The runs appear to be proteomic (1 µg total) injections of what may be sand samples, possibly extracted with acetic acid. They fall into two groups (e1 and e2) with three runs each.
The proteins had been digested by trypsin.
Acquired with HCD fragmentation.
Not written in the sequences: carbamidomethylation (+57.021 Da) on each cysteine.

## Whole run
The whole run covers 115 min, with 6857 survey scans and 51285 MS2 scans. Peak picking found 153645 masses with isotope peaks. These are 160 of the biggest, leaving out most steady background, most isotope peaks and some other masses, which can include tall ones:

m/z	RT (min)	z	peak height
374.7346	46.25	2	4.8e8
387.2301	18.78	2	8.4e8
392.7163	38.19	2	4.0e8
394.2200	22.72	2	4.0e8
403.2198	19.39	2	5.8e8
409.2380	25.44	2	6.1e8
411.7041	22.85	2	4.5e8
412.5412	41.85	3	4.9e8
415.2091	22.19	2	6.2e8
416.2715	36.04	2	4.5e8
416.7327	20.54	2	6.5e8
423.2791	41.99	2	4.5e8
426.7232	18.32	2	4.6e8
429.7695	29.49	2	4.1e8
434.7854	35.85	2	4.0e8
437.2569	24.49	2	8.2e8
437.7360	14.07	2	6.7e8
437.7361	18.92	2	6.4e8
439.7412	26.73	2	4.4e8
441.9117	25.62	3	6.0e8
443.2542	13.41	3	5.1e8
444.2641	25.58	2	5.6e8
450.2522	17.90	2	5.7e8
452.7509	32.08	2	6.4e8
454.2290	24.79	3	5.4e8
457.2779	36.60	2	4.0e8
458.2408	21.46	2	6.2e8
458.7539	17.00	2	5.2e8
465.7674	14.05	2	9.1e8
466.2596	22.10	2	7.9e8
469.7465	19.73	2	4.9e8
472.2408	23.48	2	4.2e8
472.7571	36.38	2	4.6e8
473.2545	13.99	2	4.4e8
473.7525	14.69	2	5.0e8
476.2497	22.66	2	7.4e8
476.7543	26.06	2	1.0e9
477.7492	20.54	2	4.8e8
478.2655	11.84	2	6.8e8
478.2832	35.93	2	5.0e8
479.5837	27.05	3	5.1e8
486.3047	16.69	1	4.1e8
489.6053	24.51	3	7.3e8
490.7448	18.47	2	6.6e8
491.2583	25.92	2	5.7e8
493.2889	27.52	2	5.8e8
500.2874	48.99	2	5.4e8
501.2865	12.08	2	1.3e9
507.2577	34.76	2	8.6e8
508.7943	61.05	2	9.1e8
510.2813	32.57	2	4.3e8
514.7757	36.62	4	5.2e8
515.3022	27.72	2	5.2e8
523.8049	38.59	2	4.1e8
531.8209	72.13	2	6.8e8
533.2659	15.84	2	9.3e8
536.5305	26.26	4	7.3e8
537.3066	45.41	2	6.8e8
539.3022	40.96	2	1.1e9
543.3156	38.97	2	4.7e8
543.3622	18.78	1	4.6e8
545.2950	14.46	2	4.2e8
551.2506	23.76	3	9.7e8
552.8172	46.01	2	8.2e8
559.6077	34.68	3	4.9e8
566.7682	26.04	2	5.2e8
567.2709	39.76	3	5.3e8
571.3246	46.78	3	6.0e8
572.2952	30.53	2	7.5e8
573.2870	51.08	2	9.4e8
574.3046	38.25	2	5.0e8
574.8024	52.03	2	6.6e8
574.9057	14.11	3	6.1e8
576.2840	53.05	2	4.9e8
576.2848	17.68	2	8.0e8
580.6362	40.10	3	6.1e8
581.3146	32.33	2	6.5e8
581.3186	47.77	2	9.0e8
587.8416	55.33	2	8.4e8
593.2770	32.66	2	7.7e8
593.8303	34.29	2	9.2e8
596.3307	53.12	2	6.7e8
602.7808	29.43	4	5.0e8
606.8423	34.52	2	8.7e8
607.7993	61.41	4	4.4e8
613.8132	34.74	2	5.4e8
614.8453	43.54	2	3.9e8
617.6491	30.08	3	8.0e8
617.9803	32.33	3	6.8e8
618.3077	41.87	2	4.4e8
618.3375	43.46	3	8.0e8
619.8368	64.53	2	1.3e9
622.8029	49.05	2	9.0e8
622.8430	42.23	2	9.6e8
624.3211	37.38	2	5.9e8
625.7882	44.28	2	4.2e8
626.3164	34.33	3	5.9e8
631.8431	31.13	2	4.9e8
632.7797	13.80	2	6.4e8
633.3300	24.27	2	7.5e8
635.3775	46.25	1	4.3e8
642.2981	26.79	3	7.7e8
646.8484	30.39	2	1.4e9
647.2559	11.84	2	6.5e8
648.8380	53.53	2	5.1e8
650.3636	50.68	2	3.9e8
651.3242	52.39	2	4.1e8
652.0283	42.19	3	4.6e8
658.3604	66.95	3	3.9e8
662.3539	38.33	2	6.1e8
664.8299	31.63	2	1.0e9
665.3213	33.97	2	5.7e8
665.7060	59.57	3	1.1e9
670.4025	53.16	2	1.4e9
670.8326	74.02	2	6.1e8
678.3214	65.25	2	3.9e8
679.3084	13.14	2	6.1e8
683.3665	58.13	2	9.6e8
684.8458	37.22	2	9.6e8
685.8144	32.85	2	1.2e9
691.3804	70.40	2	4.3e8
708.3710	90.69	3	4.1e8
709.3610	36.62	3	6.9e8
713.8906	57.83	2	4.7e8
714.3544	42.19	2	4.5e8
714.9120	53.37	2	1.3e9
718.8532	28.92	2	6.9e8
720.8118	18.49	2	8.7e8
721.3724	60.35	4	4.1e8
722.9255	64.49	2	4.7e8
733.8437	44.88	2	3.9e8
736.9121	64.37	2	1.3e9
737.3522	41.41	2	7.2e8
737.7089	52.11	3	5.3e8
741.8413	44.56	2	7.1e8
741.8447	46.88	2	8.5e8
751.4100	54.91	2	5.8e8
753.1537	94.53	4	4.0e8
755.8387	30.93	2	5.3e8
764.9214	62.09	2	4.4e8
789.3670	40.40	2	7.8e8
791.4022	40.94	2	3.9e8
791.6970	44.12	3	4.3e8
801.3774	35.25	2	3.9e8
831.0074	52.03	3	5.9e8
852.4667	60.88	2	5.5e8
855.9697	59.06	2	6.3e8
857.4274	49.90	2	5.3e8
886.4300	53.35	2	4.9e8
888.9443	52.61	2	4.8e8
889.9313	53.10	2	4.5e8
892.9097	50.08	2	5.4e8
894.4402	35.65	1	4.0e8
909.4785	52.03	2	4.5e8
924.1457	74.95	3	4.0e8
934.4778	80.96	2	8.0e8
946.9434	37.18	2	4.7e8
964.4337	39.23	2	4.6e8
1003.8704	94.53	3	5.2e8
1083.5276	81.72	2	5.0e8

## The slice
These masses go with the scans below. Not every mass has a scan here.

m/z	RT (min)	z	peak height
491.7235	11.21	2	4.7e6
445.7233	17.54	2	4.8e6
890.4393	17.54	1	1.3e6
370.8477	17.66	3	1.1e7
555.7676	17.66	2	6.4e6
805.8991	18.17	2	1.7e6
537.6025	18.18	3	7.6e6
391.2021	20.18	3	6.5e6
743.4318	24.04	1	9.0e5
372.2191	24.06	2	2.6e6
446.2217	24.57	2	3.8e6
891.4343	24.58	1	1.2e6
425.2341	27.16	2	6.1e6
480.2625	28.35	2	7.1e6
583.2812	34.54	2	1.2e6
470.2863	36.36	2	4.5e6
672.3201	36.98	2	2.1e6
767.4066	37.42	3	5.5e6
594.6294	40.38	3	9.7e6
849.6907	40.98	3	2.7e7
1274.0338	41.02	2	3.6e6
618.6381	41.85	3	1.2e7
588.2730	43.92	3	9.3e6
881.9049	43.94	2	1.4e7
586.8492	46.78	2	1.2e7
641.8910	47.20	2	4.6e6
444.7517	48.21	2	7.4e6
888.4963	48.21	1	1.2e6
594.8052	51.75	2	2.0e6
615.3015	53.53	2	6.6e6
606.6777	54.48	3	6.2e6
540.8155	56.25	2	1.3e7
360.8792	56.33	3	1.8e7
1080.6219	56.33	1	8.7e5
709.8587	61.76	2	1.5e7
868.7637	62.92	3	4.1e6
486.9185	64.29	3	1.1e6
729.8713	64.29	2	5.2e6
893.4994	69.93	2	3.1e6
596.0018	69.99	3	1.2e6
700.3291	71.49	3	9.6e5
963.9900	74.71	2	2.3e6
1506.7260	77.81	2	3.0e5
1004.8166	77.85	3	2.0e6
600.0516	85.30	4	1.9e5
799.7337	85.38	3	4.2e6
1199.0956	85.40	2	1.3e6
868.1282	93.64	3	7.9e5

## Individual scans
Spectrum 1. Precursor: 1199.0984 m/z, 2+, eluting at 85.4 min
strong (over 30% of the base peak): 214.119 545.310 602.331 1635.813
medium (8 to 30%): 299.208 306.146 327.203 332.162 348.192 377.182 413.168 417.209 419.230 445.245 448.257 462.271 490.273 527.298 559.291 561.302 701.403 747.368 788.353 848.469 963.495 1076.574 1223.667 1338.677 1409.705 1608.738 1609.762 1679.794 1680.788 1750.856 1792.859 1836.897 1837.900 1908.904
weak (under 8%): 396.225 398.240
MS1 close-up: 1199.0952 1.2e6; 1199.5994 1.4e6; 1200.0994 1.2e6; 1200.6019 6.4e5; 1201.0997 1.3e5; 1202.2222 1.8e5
Annotation:
y4 448.257
y5 545.310
y6 602.331
y7 701.403
y8 848.469
y9 963.495
y10 1076.574
y12 1338.677
y13 1409.705
y15 1635.813
y17 1836.897
b3 214.119
b4 327.203
b5 490.273
b6 561.302
a4 299.208
a5 462.271
int(ALY) 348.192
int(PEAD) 413.168
int(AALY) 419.230
y17 iso1 1837.900
Call: AAALYASNPEADFLDFVGPPFGK
Est. probability: 0.99

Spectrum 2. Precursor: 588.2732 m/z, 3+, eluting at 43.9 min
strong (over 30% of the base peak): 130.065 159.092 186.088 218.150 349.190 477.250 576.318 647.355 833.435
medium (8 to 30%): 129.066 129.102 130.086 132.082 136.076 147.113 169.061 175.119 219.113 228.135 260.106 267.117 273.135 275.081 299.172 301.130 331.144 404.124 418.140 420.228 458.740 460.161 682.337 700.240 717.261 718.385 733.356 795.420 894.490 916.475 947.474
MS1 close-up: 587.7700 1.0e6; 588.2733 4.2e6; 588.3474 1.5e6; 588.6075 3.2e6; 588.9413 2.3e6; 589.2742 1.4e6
Annotation:
y1 147.113
y2 218.150
y3 349.190
y4 420.228
y5 477.250
y6 576.318
y7 647.355
y8 833.435
y9 947.474
b2 186.088
b4 460.161
b6 717.261
y1-H2O 129.102
y1-NH3 130.086
b2-NH3 169.061
b6-NH3 700.240
int(GA) 129.066
int(QV) 228.135
int(GAM) 260.106
int(NW-CO) 273.135
int(NC) 275.081
int(AVGA) 299.172
int(NW) 301.130
int(GAMA) 331.144
int(NCE) 404.124
int(CEQ) 418.140
immonium W 159.092
Call: GQNCEQVNWAVGAMAK
Est. probability: 0.99

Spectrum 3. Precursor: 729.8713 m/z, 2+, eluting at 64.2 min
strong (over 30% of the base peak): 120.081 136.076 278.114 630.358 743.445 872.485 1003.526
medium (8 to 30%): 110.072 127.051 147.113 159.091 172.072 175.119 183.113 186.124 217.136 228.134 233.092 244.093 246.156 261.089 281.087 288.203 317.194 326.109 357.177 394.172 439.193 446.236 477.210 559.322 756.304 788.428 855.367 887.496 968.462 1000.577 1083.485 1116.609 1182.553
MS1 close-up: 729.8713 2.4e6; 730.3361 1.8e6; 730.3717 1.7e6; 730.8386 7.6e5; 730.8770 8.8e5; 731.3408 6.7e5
Annotation:
y1 175.119
y2 246.156
y3 317.194
y4 446.236
y5 559.322
y6 630.358
y7 743.445
y8 872.485
y9 1003.526
y10 1116.609
b2 172.072
b4-NH3 326.109
b5-NH3 439.193
int(NL) 228.134
int(ME) 261.089
Call: GNGNLMELAIEAAR
Est. probability: 0.99

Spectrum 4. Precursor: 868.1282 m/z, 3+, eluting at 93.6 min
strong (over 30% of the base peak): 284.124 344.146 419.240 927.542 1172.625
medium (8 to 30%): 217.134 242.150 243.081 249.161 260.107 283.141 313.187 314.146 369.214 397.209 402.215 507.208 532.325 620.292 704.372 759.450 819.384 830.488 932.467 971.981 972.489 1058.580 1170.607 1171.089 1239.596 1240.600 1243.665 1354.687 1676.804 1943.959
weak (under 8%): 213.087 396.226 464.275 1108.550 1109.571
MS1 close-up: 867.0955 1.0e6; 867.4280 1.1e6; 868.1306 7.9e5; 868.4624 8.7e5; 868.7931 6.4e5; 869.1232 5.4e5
Annotation:
y3 419.240
y4 532.325
y6 759.450
y7 830.488
y8 927.542
y8^2 464.275
y9 1058.580
y10 1172.625
y11 1243.665
b3 344.146
b4 507.208
b5 620.292
b7 819.384
b8 932.467
y3-NH3 402.215
y12-NH3 1354.687
int(LQ) 242.150
int(PAN) 283.141
int(LQA) 313.187
int(ANQ) 314.146
int(PANL) 396.226
Call: DDLYLQALLANQANMPANLLPFR isolated at M+1
Est. probability: 0.98

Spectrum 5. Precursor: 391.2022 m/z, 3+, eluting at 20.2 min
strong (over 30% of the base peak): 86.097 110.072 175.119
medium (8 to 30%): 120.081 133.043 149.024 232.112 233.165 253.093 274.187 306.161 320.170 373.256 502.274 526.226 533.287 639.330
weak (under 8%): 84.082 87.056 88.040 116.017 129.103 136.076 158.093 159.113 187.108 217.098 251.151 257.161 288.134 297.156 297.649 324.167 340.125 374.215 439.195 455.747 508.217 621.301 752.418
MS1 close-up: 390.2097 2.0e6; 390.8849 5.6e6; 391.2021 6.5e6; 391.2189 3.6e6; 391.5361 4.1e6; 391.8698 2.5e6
Annotation:
y1 175.119
y2 274.187
y3 373.256
y4 533.287
b2 187.108
b3 324.167
b4 439.195
b5 526.226
y1-NH3 158.093
y2-NH3 257.161
b5-H2O 508.217
b6-H2O 621.301
a2 159.113
int(HD) 253.093
int(HDS) 340.125
immonium L/I 86.097
immonium D 88.040
immonium H 110.072
immonium C(cam) 133.043
Call: SVHDSLCVVR
Est. probability: 0.99
Another precursor seems to contribute: IFSALHQAQR [z=3] - y3 374.215, y4 502.274, y5 639.330, y6 752.418

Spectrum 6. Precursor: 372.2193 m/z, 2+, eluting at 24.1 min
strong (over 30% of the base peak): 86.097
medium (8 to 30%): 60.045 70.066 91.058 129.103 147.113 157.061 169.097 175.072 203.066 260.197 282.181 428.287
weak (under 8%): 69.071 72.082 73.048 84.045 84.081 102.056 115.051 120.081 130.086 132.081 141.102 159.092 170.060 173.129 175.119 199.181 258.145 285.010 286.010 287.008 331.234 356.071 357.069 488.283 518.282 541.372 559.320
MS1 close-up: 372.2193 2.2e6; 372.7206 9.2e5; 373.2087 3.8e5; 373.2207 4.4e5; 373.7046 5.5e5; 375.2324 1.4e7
Annotation:
y1 147.113
y2 260.197
y3 331.234
y4 428.287
y5 541.372
b2 203.066
y1-H2O 129.103
y1-NH3 130.086
a1 60.045
a2 175.072
int(PA-CO) 141.102
int(PA) 169.097
int(IPA) 282.181
immonium P 70.066
immonium K-NH3 84.081
immonium L/I 86.097
Call: SDIPALK
Est. probability: 0.98

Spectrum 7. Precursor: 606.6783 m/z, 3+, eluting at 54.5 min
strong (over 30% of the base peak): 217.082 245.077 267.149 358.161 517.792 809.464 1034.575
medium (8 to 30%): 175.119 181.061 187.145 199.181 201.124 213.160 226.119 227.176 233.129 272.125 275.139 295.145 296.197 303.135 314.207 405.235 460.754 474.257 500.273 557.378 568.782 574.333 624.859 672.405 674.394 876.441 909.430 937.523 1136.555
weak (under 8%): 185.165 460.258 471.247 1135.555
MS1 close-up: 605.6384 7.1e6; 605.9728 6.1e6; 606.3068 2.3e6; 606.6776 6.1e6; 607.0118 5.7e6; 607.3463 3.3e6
Annotation:
y1 175.119
y5 557.378
y6 672.405
y7 809.464
y7^2 405.235
y8 937.523
y9 1034.575
y9^2 517.792
y10^2 574.333
y11^2 624.859
y12^2 674.394
b2 245.077
b3 358.161
b4 471.247
y8-H2O^2 460.258
y8-NH3^2 460.754
a2 217.082
int(LV-CO) 185.165
int(LL-CO) 199.181
int(VT) 201.124
int(LV) 213.160
int(PQ) 226.119
int(LL) 227.176
int(LVT-H2O) 296.197
int(LVT) 314.207
Call: DELLVTLPQHDAVIVR
Est. probability: 0.99

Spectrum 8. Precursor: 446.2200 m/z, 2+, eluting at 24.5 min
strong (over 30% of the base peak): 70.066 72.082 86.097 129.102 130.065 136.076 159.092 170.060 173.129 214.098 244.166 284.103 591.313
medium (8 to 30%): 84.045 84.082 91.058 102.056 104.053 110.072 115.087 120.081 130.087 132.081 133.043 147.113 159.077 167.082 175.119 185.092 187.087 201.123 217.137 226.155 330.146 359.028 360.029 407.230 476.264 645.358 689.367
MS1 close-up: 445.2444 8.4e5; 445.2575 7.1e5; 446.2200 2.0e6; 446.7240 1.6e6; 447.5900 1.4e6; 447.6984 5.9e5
Annotation:
y1 147.113
y2 244.166
y3 407.230
y5 591.313
y1-H2O 129.102
y1-NH3 130.087
y2-H2O 226.155
b2-NH3 284.103
immonium P 70.066
immonium K-NH3 84.082
immonium Y 136.076
immonium W 159.092
Call: WNPSYPK
Est. probability: 0.90

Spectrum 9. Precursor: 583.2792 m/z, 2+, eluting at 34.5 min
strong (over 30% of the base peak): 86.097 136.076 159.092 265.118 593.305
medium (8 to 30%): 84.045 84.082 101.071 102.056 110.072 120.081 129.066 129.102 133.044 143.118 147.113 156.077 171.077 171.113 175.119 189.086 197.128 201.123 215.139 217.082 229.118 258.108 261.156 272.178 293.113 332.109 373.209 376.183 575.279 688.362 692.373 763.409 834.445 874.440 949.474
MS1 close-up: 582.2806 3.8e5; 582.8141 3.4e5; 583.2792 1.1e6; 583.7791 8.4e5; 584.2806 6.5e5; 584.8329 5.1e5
Annotation:
y1 175.119
y5 593.305
y6 692.373
y7 763.409
y8 834.445
y9 949.474
b2 217.082
b3 332.109
a2 189.086
int(DAA) 258.108
immonium E-H2O 84.045
immonium E 102.056
immonium F 120.081
Call: TDDAAVAEAFR
Est. probability: 0.99

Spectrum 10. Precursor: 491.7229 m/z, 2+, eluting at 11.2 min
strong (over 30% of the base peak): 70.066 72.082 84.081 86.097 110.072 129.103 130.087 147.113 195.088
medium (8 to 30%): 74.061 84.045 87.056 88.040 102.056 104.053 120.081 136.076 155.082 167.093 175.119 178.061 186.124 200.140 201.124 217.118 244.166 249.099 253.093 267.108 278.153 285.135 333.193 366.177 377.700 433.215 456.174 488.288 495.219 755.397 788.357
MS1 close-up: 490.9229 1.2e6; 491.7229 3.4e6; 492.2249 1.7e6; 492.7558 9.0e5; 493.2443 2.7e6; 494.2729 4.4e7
Annotation:
y1 147.113
y2 333.193
y7 788.357
b2 195.088
y1-H2O 129.103
y1-NH3 130.087
a2 167.093
int(PDGAD) 456.174
immonium P 70.066
immonium K-NH3 84.081
immonium D 88.040
immonium H 110.072
Call: GHPDGADWK
Est. probability: 0.55
Lower-ranked matches: anything else, probability 0.45

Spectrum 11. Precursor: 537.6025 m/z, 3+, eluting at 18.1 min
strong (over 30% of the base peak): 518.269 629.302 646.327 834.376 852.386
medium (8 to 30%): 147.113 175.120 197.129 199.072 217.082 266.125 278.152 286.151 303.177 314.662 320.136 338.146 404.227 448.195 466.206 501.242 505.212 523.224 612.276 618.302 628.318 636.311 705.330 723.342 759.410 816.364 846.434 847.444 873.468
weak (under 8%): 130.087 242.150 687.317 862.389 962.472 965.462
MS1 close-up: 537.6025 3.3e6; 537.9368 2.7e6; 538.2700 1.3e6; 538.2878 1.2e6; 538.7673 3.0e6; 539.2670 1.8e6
Annotation:
y1 175.120
y2 303.177
y3 404.227
y4 518.269
y5 646.327
y6 759.410
b3 338.146
b4 466.206
b5 523.224
b6 636.311
b7 723.342
b8 852.386
b9 965.462
y2-NH3 286.151
y4-NH3 501.242
y5-H2O 628.318
y5-NH3 629.302
y5-H2O^2 314.662
b3-H2O 320.136
b4-H2O 448.195
b5-H2O 505.212
b6-H2O 618.302
b7-H2O 705.330
b8-H2O 834.376
int(SE-H2O) 199.072
int(SE) 217.082
int(IQ) 242.150
int(HQ) 266.125
Call: EAHQGLSEIQNTQR
Est. probability: 0.99

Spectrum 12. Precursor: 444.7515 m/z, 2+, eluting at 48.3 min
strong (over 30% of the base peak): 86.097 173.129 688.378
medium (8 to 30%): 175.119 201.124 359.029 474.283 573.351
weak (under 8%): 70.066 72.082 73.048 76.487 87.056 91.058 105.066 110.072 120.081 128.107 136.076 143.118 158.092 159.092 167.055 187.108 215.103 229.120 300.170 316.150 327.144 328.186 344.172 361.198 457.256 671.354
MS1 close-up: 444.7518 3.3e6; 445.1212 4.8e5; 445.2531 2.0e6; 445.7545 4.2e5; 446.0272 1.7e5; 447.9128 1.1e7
Annotation:
y1 175.119
y2 361.198
y3 474.283
y4 573.351
y5 688.378
b2 201.124
b3 316.150
y1-NH3 158.092
y2-NH3 344.172
y3-NH3 457.256
y5-NH3 671.354
a2 173.129
int(DV-CO) 187.108
int(DV) 215.103
int(ID) 229.120
int(LW) 300.170
int(IDV) 328.186
immonium V 72.082
immonium L/I 86.097
immonium W 159.092
Call: SIDVLWR
Est. probability: 0.99

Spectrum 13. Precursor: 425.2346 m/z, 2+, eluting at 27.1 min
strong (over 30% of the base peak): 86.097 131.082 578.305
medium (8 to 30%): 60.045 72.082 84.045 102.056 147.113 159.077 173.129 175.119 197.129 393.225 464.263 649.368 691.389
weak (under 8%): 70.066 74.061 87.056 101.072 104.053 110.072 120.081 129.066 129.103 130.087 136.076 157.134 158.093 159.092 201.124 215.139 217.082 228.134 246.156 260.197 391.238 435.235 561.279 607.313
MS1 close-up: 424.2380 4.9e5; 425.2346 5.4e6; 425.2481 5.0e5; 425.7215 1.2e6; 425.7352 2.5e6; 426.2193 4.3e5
Annotation:
y1 175.119
y2 246.156
y3 393.225
y4 464.263
y5 578.305
y6 691.389
b2 159.077
y1-NH3 158.093
y5-NH3 561.279
a1 60.045
a2 131.082
int(LN) 228.134
immonium L/I 86.097
immonium N 87.056
immonium F 120.081
Call: SALNAFAR
Est. probability: 0.99

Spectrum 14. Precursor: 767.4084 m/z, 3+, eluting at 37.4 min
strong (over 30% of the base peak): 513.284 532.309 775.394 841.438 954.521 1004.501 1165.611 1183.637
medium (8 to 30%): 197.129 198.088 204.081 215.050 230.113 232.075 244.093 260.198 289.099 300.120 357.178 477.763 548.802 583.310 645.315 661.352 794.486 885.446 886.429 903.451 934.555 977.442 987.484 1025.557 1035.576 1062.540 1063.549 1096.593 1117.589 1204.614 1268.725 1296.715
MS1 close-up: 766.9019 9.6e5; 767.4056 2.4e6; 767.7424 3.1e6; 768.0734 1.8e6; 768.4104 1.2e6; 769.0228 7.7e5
Annotation:
y2 260.198
y5 532.309
y6 661.352
y7 775.394
y8 903.451
y9 1004.501
y10 1117.589
y11 1204.614
b2 232.075
b3 289.099
b6 645.315
b8 841.438
b9 954.521
b9^2 477.763
b10 1025.557
b10^2 513.284
b11 1096.593
b11^2 548.802
b12 1183.637
b13 1296.715
y8-H2O 885.446
y8-NH3 886.429
y9-NH3 987.484
b12-H2O 1165.611
b12-H2O^2 583.310
a2 204.081
a13 1268.725
int(PV) 197.129
int(TQ) 230.113
int(NE) 244.093
Call: ACGVTRPVIAASITQNEGSQLK
Est. probability: 0.99

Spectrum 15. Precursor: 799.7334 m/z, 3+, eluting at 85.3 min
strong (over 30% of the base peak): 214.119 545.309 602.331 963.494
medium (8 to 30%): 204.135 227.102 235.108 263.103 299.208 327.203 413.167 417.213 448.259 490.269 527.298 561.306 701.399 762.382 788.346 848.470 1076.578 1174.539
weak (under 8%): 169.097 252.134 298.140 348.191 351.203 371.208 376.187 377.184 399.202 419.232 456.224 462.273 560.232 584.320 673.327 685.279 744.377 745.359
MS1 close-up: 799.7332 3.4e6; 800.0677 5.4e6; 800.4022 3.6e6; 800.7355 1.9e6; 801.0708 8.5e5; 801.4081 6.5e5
Same neutral mass as scan 1, at another charge and at about the same time. The peaks in common include that scan's b6, y4, y5, y6, y7, y8, y9 and y10.
Annotation:
y2 204.135
y3 351.203
y4 448.259
y5 545.309
y6 602.331
y7 701.399
y8 848.470
y9 963.494
y10 1076.578
b3 214.119
b4 327.203
b5 490.269
b6 561.306
b8 762.382
b12 1174.539
b8-NH3 745.359
a4 299.208
a5 462.273
int(PE) 227.102
int(YA) 235.108
int(GPP) 252.134
int(DF) 263.103
int(PEA) 298.140
int(ALY) 348.191
int(DFL) 376.187
int(GPPF) 399.202
int(PEAD) 413.167
int(AALY) 419.232
int(PEADF) 560.232
Call: AAALYASNPEADFLDFVGPPFGK
Est. probability: 0.99

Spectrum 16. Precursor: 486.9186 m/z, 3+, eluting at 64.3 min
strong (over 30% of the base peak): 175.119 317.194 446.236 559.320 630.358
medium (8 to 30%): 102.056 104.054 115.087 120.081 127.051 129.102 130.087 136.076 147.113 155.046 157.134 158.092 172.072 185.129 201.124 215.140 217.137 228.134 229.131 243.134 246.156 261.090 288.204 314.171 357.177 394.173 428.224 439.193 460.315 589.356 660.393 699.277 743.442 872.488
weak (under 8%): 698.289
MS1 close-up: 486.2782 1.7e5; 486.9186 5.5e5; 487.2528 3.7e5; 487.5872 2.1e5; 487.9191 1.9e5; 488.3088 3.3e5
The same neutral mass as scan 3, at another charge and at about the same time. Recurring here: scan 3's y1, y2, y3, y4, y5, y6, y7 and y8.
Annotation:
y1 175.119
y2 246.156
y3 317.194
y4 446.236
y5 559.320
y6 630.358
y7 743.442
y8 872.488
b2 172.072
y1-NH3 158.092
y2-NH3 229.131
y4-H2O 428.224
b2-NH3 155.046
b5-NH3 439.193
b7-H2O 698.289
b7-NH3 699.277
int(LA-CO) 157.134
int(LA) 185.129
int(EL-CO) 215.140
int(NL) 228.134
int(EL) 243.134
int(ME) 261.090
int(ELA) 314.171
immonium E 102.056
immonium M 104.054
Call: GNGNLMELAIEAAR
Est. probability: 0.99

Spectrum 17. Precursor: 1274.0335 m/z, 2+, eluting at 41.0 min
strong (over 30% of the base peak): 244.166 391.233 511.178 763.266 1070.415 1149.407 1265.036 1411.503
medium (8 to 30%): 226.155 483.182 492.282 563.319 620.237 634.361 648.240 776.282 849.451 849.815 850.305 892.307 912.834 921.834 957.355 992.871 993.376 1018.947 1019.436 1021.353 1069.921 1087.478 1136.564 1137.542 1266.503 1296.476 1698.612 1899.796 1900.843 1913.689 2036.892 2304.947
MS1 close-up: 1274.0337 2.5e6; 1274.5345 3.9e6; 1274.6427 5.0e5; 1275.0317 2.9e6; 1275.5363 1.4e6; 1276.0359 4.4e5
Annotation:
y2 244.166
y3 391.233
y4 492.282
y5 563.319
y6 634.361
y9 849.451
y12 1136.564
y18 1899.796
y19 2036.892
y19^2 1018.947
y20^2 1087.478
b4 511.178
b5 648.240
b6 763.266
b7 892.307
b8 1021.353
b9 1149.407
b10 1296.476
b11 1411.503
b14 1698.612
b14^2 849.815
b16^2 921.834
b17 1913.689
b17^2 957.355
b18^2 992.871
y2-H2O 226.155
b13-H2O^2 776.282
b16-H2O^2 912.834
b20-H2O^2 1069.921
b20-NH3^2 1070.415
a4 483.182
prec-H2O^2 1265.036
b18^2 iso1 993.376
Call: (ac)-SEDHHDEEQFDSAESGAAATFPK
Est. probability: 0.99

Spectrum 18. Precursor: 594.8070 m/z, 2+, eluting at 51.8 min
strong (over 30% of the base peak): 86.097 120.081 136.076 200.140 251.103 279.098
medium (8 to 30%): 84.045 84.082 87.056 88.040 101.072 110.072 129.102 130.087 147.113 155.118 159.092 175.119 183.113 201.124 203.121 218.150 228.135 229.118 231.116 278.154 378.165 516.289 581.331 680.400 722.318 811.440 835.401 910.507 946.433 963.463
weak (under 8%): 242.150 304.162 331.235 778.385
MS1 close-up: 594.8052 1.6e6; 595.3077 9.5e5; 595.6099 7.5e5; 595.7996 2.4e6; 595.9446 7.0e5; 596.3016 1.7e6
Annotation:
y1 147.113
y2 218.150
y3 331.235
y5 581.331
y6 680.400
y7 811.440
y8 910.507
b2 279.098
b3 378.165
y1-H2O 129.102
y1-NH3 130.087
y2-H2O 200.140
y2-NH3 201.124
a1 88.040
a2 251.103
int(VM-CO) 203.121
int(VM) 231.116
immonium K-NH3 84.082
immonium L/I 86.097
immonium Y 136.076
Call: DYVMVSYLAK
Est. probability: 0.90

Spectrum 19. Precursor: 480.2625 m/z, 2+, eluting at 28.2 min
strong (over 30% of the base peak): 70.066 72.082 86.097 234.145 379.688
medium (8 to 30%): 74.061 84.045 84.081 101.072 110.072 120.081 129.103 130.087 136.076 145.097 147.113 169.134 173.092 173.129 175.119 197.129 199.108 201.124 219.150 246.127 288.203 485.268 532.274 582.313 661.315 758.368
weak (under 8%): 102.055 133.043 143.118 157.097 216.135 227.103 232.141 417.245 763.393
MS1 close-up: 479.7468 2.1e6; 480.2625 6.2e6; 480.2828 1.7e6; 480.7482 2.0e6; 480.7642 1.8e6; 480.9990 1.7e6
Annotation: none
Call: no reliable match

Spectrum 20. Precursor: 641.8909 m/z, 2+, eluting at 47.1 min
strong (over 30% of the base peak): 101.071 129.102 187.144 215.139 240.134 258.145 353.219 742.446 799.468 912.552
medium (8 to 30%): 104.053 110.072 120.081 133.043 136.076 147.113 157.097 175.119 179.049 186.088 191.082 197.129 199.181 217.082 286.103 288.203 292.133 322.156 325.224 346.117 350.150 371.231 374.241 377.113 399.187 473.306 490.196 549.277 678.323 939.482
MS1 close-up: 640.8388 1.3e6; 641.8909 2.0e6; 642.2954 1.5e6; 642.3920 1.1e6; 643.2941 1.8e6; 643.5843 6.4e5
Annotation: none
Call: no peptide assigned

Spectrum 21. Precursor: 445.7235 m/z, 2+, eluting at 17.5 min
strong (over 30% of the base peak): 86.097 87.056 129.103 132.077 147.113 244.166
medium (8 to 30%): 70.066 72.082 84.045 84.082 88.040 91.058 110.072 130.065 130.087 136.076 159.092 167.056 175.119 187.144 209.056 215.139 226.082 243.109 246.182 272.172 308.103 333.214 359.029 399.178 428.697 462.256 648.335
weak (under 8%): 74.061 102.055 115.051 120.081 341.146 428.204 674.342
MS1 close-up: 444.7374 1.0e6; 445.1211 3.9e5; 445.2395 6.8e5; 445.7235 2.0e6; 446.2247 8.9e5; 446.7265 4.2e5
Annotation:
y1 147.113
y2 246.182
y3 333.214
y4 462.256
y5 648.335
b2 243.109
y1-H2O 129.103
y1-NH3 130.087
b2-NH3 226.082
a1 87.056
immonium V 72.082
immonium E-H2O 84.045
immonium K-NH3 84.082
immonium E 102.055
immonium W 159.092
Call: NQWESVK
Est. probability: 0.99

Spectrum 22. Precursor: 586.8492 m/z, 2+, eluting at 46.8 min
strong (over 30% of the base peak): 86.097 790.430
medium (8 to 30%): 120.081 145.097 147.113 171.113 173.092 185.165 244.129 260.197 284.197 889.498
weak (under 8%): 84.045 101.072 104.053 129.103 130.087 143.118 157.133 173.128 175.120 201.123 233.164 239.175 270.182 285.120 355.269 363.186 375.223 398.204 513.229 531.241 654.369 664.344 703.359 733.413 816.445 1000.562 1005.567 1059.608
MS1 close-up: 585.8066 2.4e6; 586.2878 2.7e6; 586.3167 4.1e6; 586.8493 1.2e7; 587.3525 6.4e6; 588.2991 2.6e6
Annotation:
y1 147.113
y2 260.197
y3 375.223
y7 733.413
y8 790.430
y9 889.498
y11 1059.608
b2 171.113
b3 284.197
y1-H2O 129.103
y1-NH3 130.087
a2 143.118
int(GLV) 270.182
immonium L/I 86.097
Call: LGLVGGSTIDIK
Est. probability: 0.99

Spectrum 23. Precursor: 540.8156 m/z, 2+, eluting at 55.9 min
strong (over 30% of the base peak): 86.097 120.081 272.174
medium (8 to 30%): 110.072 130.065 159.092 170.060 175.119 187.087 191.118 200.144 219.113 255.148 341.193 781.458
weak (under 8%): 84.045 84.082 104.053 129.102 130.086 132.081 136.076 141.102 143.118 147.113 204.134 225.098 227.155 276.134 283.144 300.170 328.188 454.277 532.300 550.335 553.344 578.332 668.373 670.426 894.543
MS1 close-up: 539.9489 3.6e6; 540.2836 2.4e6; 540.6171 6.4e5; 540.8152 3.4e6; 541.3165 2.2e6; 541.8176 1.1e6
Annotation:
y1 147.113
y2 204.134
y3 341.193
y4 454.277
y5 553.344
y6 668.373
y7 781.458
y8 894.543
b2 300.170
y1-H2O 129.102
y1-NH3 130.086
a2 272.174
prec-NH3^2 532.300
int(LDV) 328.188
immonium K-NH3 84.082
immonium L/I 86.097
immonium H 110.072
immonium W 159.092
Call: WILDVLHGK
Est. probability: 0.99

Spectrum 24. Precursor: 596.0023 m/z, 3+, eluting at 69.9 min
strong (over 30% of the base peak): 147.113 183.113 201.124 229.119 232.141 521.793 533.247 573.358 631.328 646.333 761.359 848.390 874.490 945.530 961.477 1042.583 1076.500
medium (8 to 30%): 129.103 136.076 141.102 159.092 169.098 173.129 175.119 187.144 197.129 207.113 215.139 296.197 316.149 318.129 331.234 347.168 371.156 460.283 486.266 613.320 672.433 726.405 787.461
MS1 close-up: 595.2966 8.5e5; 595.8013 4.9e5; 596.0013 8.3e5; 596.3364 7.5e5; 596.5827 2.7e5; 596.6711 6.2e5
Annotation:
y1 147.113
y3 331.234
y4 460.283
y5 573.358
y6 672.433
y7 787.461
y8 874.490
y9 945.530
y10 1042.583
y10^2 521.793
b2 215.139
b6 631.328
y1-H2O 129.103
b2-H2O 197.129
b3-H2O 296.197
b6-H2O 613.320
b7-H2O 726.405
a2 187.144
int(TTD) 318.129
int(PASD) 371.156
Call: ITVTTDLPASDVLEALK
Est. probability: 0.99
Another precursor seems to contribute: LDLSDLWDGR [z=2] - y1 175.119, b2 229.119, y2 232.141, y3 347.168, y4 533.247, y5 646.333, y6 761.359, y7 848.390, y8 961.477, y9 1076.500

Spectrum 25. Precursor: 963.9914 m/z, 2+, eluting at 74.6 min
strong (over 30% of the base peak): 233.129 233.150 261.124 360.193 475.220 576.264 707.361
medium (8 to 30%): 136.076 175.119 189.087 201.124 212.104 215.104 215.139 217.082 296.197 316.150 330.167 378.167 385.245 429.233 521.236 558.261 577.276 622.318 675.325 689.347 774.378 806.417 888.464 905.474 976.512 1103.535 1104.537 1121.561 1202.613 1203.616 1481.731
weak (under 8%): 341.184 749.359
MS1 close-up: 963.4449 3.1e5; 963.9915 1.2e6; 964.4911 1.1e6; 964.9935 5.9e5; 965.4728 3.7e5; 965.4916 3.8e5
Annotation:
y2 233.150
y6 707.361
b2 201.124
b4 385.245
b9 905.474
y2-H2O 215.139
y3-H2O 330.167
y4-H2O 429.233
y6-H2O 689.347
b3-H2O 296.197
b11-H2O 1103.535
b12-H2O 1202.613
int(VSE) 316.150
int(VPY) 360.193
int(YVD) 378.167
int(PYVD) 475.220
int(PYVDT) 576.264
immonium Y 136.076
b11-H2O iso1 1104.537
b12-H2O iso1 1203.616
Call: LSLASYGNVSEVPYVDTL
Est. probability: 0.90

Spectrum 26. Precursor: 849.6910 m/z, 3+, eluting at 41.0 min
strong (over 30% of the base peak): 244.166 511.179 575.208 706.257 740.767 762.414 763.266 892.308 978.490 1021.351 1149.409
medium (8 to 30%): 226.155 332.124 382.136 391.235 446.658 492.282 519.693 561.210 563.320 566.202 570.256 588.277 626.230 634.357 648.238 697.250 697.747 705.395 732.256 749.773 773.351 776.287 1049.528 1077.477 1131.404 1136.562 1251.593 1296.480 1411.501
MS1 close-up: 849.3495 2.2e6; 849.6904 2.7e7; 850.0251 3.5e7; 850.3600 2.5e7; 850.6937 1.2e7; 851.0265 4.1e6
Same neutral mass as scan 17, at another charge and at about the same time. Recurring here: that scan's b10, b11, y2, y3, y4, y5, y6 and y12.
Annotation:
y2 244.166
y3 391.235
y4 492.282
y5 563.320
y6 634.357
y7 705.395
y8 762.414
y10 978.490
y11 1049.528
y12 1136.562
y13 1251.593
b4 511.179
b5 648.238
b6 763.266
b6^2 382.136
b7 892.308
b7^2 446.658
b8 1021.351
b9 1149.409
b9^2 575.208
b10 1296.480
b11 1411.501
b11^2 706.257
b12^2 749.773
y2-H2O 226.155
b9-H2O 1131.404
b9-H2O^2 566.202
b11-H2O^2 697.250
b11-NH3^2 697.747
b12-H2O^2 740.767
b13-H2O^2 776.287
Call: (ac)-SEDHHDEEQFDSAESGAAATFPK
Est. probability: 0.99

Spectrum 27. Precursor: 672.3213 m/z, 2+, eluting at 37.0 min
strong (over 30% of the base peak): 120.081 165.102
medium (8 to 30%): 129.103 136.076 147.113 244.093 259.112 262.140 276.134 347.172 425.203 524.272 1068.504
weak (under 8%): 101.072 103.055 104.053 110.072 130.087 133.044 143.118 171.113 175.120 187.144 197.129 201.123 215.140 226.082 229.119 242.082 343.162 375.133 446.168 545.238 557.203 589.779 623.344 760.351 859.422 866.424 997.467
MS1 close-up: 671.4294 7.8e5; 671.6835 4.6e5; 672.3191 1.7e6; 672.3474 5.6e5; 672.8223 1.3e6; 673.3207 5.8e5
Annotation:
y1 147.113
y2 262.140
y3 425.203
y4 524.272
y5 623.344
y7 866.424
y8 997.467
y9 1068.504
b2 276.134
b3 347.172
y1-H2O 129.103
y1-NH3 130.087
y10-H2O^2 589.779
int(EV-CO) 201.123
int(NE-H2O) 226.082
int(EV) 229.119
int(NE) 244.093
int(NEV) 343.162
int(MNE) 375.133
int(AMNE) 446.168
immonium Q 101.072
immonium M 104.053
immonium F 120.081
immonium Y 136.076
Call: FQAMNEVVYDK
Est. probability: 0.99

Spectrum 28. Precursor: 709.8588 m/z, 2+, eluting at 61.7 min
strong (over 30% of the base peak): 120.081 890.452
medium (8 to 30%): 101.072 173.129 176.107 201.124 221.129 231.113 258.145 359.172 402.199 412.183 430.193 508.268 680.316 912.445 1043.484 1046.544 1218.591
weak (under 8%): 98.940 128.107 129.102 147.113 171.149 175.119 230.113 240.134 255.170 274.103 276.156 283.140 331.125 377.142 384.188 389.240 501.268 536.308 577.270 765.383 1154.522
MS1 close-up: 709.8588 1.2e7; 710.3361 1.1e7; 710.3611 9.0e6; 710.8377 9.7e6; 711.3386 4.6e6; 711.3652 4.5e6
Annotation:
y1 175.119
y3 508.268
y5 680.316
y7 890.452
y9 1046.544
y11 1218.591
b2 201.124
b3 258.145
b5 430.193
b3-H2O 240.134
b5-H2O 412.183
a2 173.129
a5 402.199
int(TGD) 274.103
int(TGDG) 331.125
immonium F 120.081
Call: VTGDGVPLGDFWR
Est. probability: 0.99
Another precursor seems to contribute: FTQMFNDFLEK [z=2] - y1 147.113, y2 276.156, y3 389.240, y4 536.308, y6 765.383, y7 912.445, y8 1043.484

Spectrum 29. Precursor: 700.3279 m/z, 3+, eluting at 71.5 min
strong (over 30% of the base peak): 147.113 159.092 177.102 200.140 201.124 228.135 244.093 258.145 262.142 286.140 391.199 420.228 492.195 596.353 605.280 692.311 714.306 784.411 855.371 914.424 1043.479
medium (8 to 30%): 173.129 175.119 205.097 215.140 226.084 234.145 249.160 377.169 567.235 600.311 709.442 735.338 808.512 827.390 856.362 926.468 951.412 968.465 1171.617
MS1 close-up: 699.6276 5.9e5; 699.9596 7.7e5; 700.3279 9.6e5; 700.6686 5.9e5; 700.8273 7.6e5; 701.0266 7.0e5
Annotation:
y1 147.113
y2 262.142
y3 377.169
y4 492.195
y5 605.280
y6 692.311
y7 855.371
y8 968.465
b2 205.097
a2 177.102
int(DGL) 286.140
Call: GFGVDGLQVEELYSLDDDK
Est. probability: 0.90

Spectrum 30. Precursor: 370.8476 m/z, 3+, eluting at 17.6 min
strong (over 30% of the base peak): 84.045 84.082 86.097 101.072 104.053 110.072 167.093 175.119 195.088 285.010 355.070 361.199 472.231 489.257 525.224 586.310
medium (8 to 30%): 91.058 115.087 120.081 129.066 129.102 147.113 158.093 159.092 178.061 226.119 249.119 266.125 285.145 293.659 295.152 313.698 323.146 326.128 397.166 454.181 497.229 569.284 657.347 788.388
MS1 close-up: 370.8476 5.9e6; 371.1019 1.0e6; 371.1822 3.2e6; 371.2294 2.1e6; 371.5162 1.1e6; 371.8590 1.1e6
Annotation:
y1 175.119
y2 361.199
y3 489.257
y4 586.310
y4^2 293.659
y5 657.347
y6 788.388
b2 129.066
b4 323.146
b6 525.224
y3-NH3 472.231
y4-NH3 569.284
y4-NH3^2 285.145
a2 101.072
a3 158.093
a4 295.152
a6 497.229
int(GH-CO) 167.093
int(GH) 195.088
int(PQ) 226.119
int(AGH) 266.125
int(GHM) 326.128
int(AGHM) 397.166
immonium Q-NH3 84.045
immonium M 104.053
immonium H 110.072
immonium W 159.092
Call: GAGHMAPQWR
Est. probability: 0.99

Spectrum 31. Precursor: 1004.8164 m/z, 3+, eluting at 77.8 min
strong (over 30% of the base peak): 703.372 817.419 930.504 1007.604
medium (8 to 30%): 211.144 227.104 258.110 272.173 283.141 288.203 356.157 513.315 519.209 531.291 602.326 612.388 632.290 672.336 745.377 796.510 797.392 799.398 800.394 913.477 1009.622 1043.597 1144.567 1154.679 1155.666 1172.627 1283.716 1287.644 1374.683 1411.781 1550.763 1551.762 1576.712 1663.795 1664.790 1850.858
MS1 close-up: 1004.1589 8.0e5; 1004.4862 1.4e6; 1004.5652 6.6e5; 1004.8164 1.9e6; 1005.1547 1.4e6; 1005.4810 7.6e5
Annotation:
y2 288.203
y4 531.291
y5 602.326
y6 703.372
y7 817.419
y8 930.504
y9 1043.597
y10 1172.627
y11 1287.644
y12 1374.683
y15 1663.795
y7-H2O 799.398
y7-NH3 800.394
y8-NH3 913.477
b4-H2O 356.157
b12-H2O 1144.567
y15 iso1 1664.790
Call: ANSTPYGLSATVWSSDSDELLNTANELR isolated at M+1
Est. probability: 0.90

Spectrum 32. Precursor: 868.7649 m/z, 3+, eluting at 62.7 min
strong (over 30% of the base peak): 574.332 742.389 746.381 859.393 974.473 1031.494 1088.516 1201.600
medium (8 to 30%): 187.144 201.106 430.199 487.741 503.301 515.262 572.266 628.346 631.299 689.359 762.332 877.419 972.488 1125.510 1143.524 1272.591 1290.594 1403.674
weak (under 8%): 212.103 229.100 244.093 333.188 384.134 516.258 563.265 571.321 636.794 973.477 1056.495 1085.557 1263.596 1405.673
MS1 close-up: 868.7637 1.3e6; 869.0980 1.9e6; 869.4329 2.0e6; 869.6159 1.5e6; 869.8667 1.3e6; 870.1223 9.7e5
Annotation:
y3 333.188
y6 574.332
y7 689.359
y8 746.381
y9 877.419
y10 974.473
y10^2 487.741
y11 1031.494
y12 1088.516
y13 1201.600
b4 515.262
b5 628.346
b6 742.389
b9 1056.495
b10 1143.524
b10^2 572.266
b11 1290.594
b12 1403.674
b10-H2O 1125.510
b10-H2O^2 563.265
b11-H2O 1272.591
b11-H2O^2 636.794
a2 187.144
int(PM-CO) 201.106
int(NP) 212.103
int(PM) 229.100
Call: TIYHLNPCGSFIIGGPMGDAGLTGR
Est. probability: 0.99
Another precursor seems to contribute: ADGFYSFGECSDHYTACSNGYLIPMQCPAR [z=4] - b3 244.093, y5 631.299, y7 859.393, y9 1085.557

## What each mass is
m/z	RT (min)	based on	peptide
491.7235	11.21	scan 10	GHPDGADWK (uncertain)
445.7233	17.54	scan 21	NQWESVK
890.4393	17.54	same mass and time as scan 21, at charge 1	NQWESVK
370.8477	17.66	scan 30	GAGHMAPQWR
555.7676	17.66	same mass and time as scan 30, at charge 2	GAGHMAPQWR
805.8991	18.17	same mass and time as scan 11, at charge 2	EAHQGLSEIQNTQR
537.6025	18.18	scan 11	EAHQGLSEIQNTQR
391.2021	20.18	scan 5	SVHDSLCVVR
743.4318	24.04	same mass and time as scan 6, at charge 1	SDIPALK
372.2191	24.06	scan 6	SDIPALK
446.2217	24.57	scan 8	WNPSYPK
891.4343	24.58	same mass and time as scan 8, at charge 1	WNPSYPK
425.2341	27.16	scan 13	SALNAFAR
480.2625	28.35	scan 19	unknown
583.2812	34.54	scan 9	TDDAAVAEAFR
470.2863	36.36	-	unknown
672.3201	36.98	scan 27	FQAMNEVVYDK
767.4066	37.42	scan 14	ACGVTRPVIAASITQNEGSQLK
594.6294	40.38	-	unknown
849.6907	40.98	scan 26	(ac)-SEDHHDEEQFDSAESGAAATFPK
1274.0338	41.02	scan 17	(ac)-SEDHHDEEQFDSAESGAAATFPK
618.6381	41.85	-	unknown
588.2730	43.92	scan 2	GQNCEQVNWAVGAMAK
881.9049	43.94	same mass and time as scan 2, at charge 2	GQNCEQVNWAVGAMAK
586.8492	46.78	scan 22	LGLVGGSTIDIK
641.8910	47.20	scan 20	unknown
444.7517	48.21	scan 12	SIDVLWR
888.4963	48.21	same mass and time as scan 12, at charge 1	SIDVLWR
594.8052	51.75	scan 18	DYVMVSYLAK
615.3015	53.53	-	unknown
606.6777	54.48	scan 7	DELLVTLPQHDAVIVR
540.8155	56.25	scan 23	WILDVLHGK
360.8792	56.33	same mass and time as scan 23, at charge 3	WILDVLHGK
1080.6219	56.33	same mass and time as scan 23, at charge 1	WILDVLHGK
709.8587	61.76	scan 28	VTGDGVPLGDFWR
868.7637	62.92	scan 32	TIYHLNPCGSFIIGGPMGDAGLTGR
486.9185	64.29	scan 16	GNGNLMELAIEAAR
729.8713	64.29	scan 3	GNGNLMELAIEAAR
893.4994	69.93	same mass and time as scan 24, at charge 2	ITVTTDLPASDVLEALK
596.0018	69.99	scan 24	ITVTTDLPASDVLEALK
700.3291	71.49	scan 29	GFGVDGLQVEELYSLDDDK
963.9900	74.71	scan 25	LSLASYGNVSEVPYVDTL
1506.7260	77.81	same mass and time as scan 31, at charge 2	ANSTPYGLSATVWSSDSDELLNTANELR isolated at M+1
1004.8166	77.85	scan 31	ANSTPYGLSATVWSSDSDELLNTANELR isolated at M+1
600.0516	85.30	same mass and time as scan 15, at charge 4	AAALYASNPEADFLDFVGPPFGK
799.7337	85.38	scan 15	AAALYASNPEADFLDFVGPPFGK
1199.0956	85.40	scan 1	AAALYASNPEADFLDFVGPPFGK
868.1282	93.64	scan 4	DDLYLQALLANQANMPANLLPFR isolated at M+1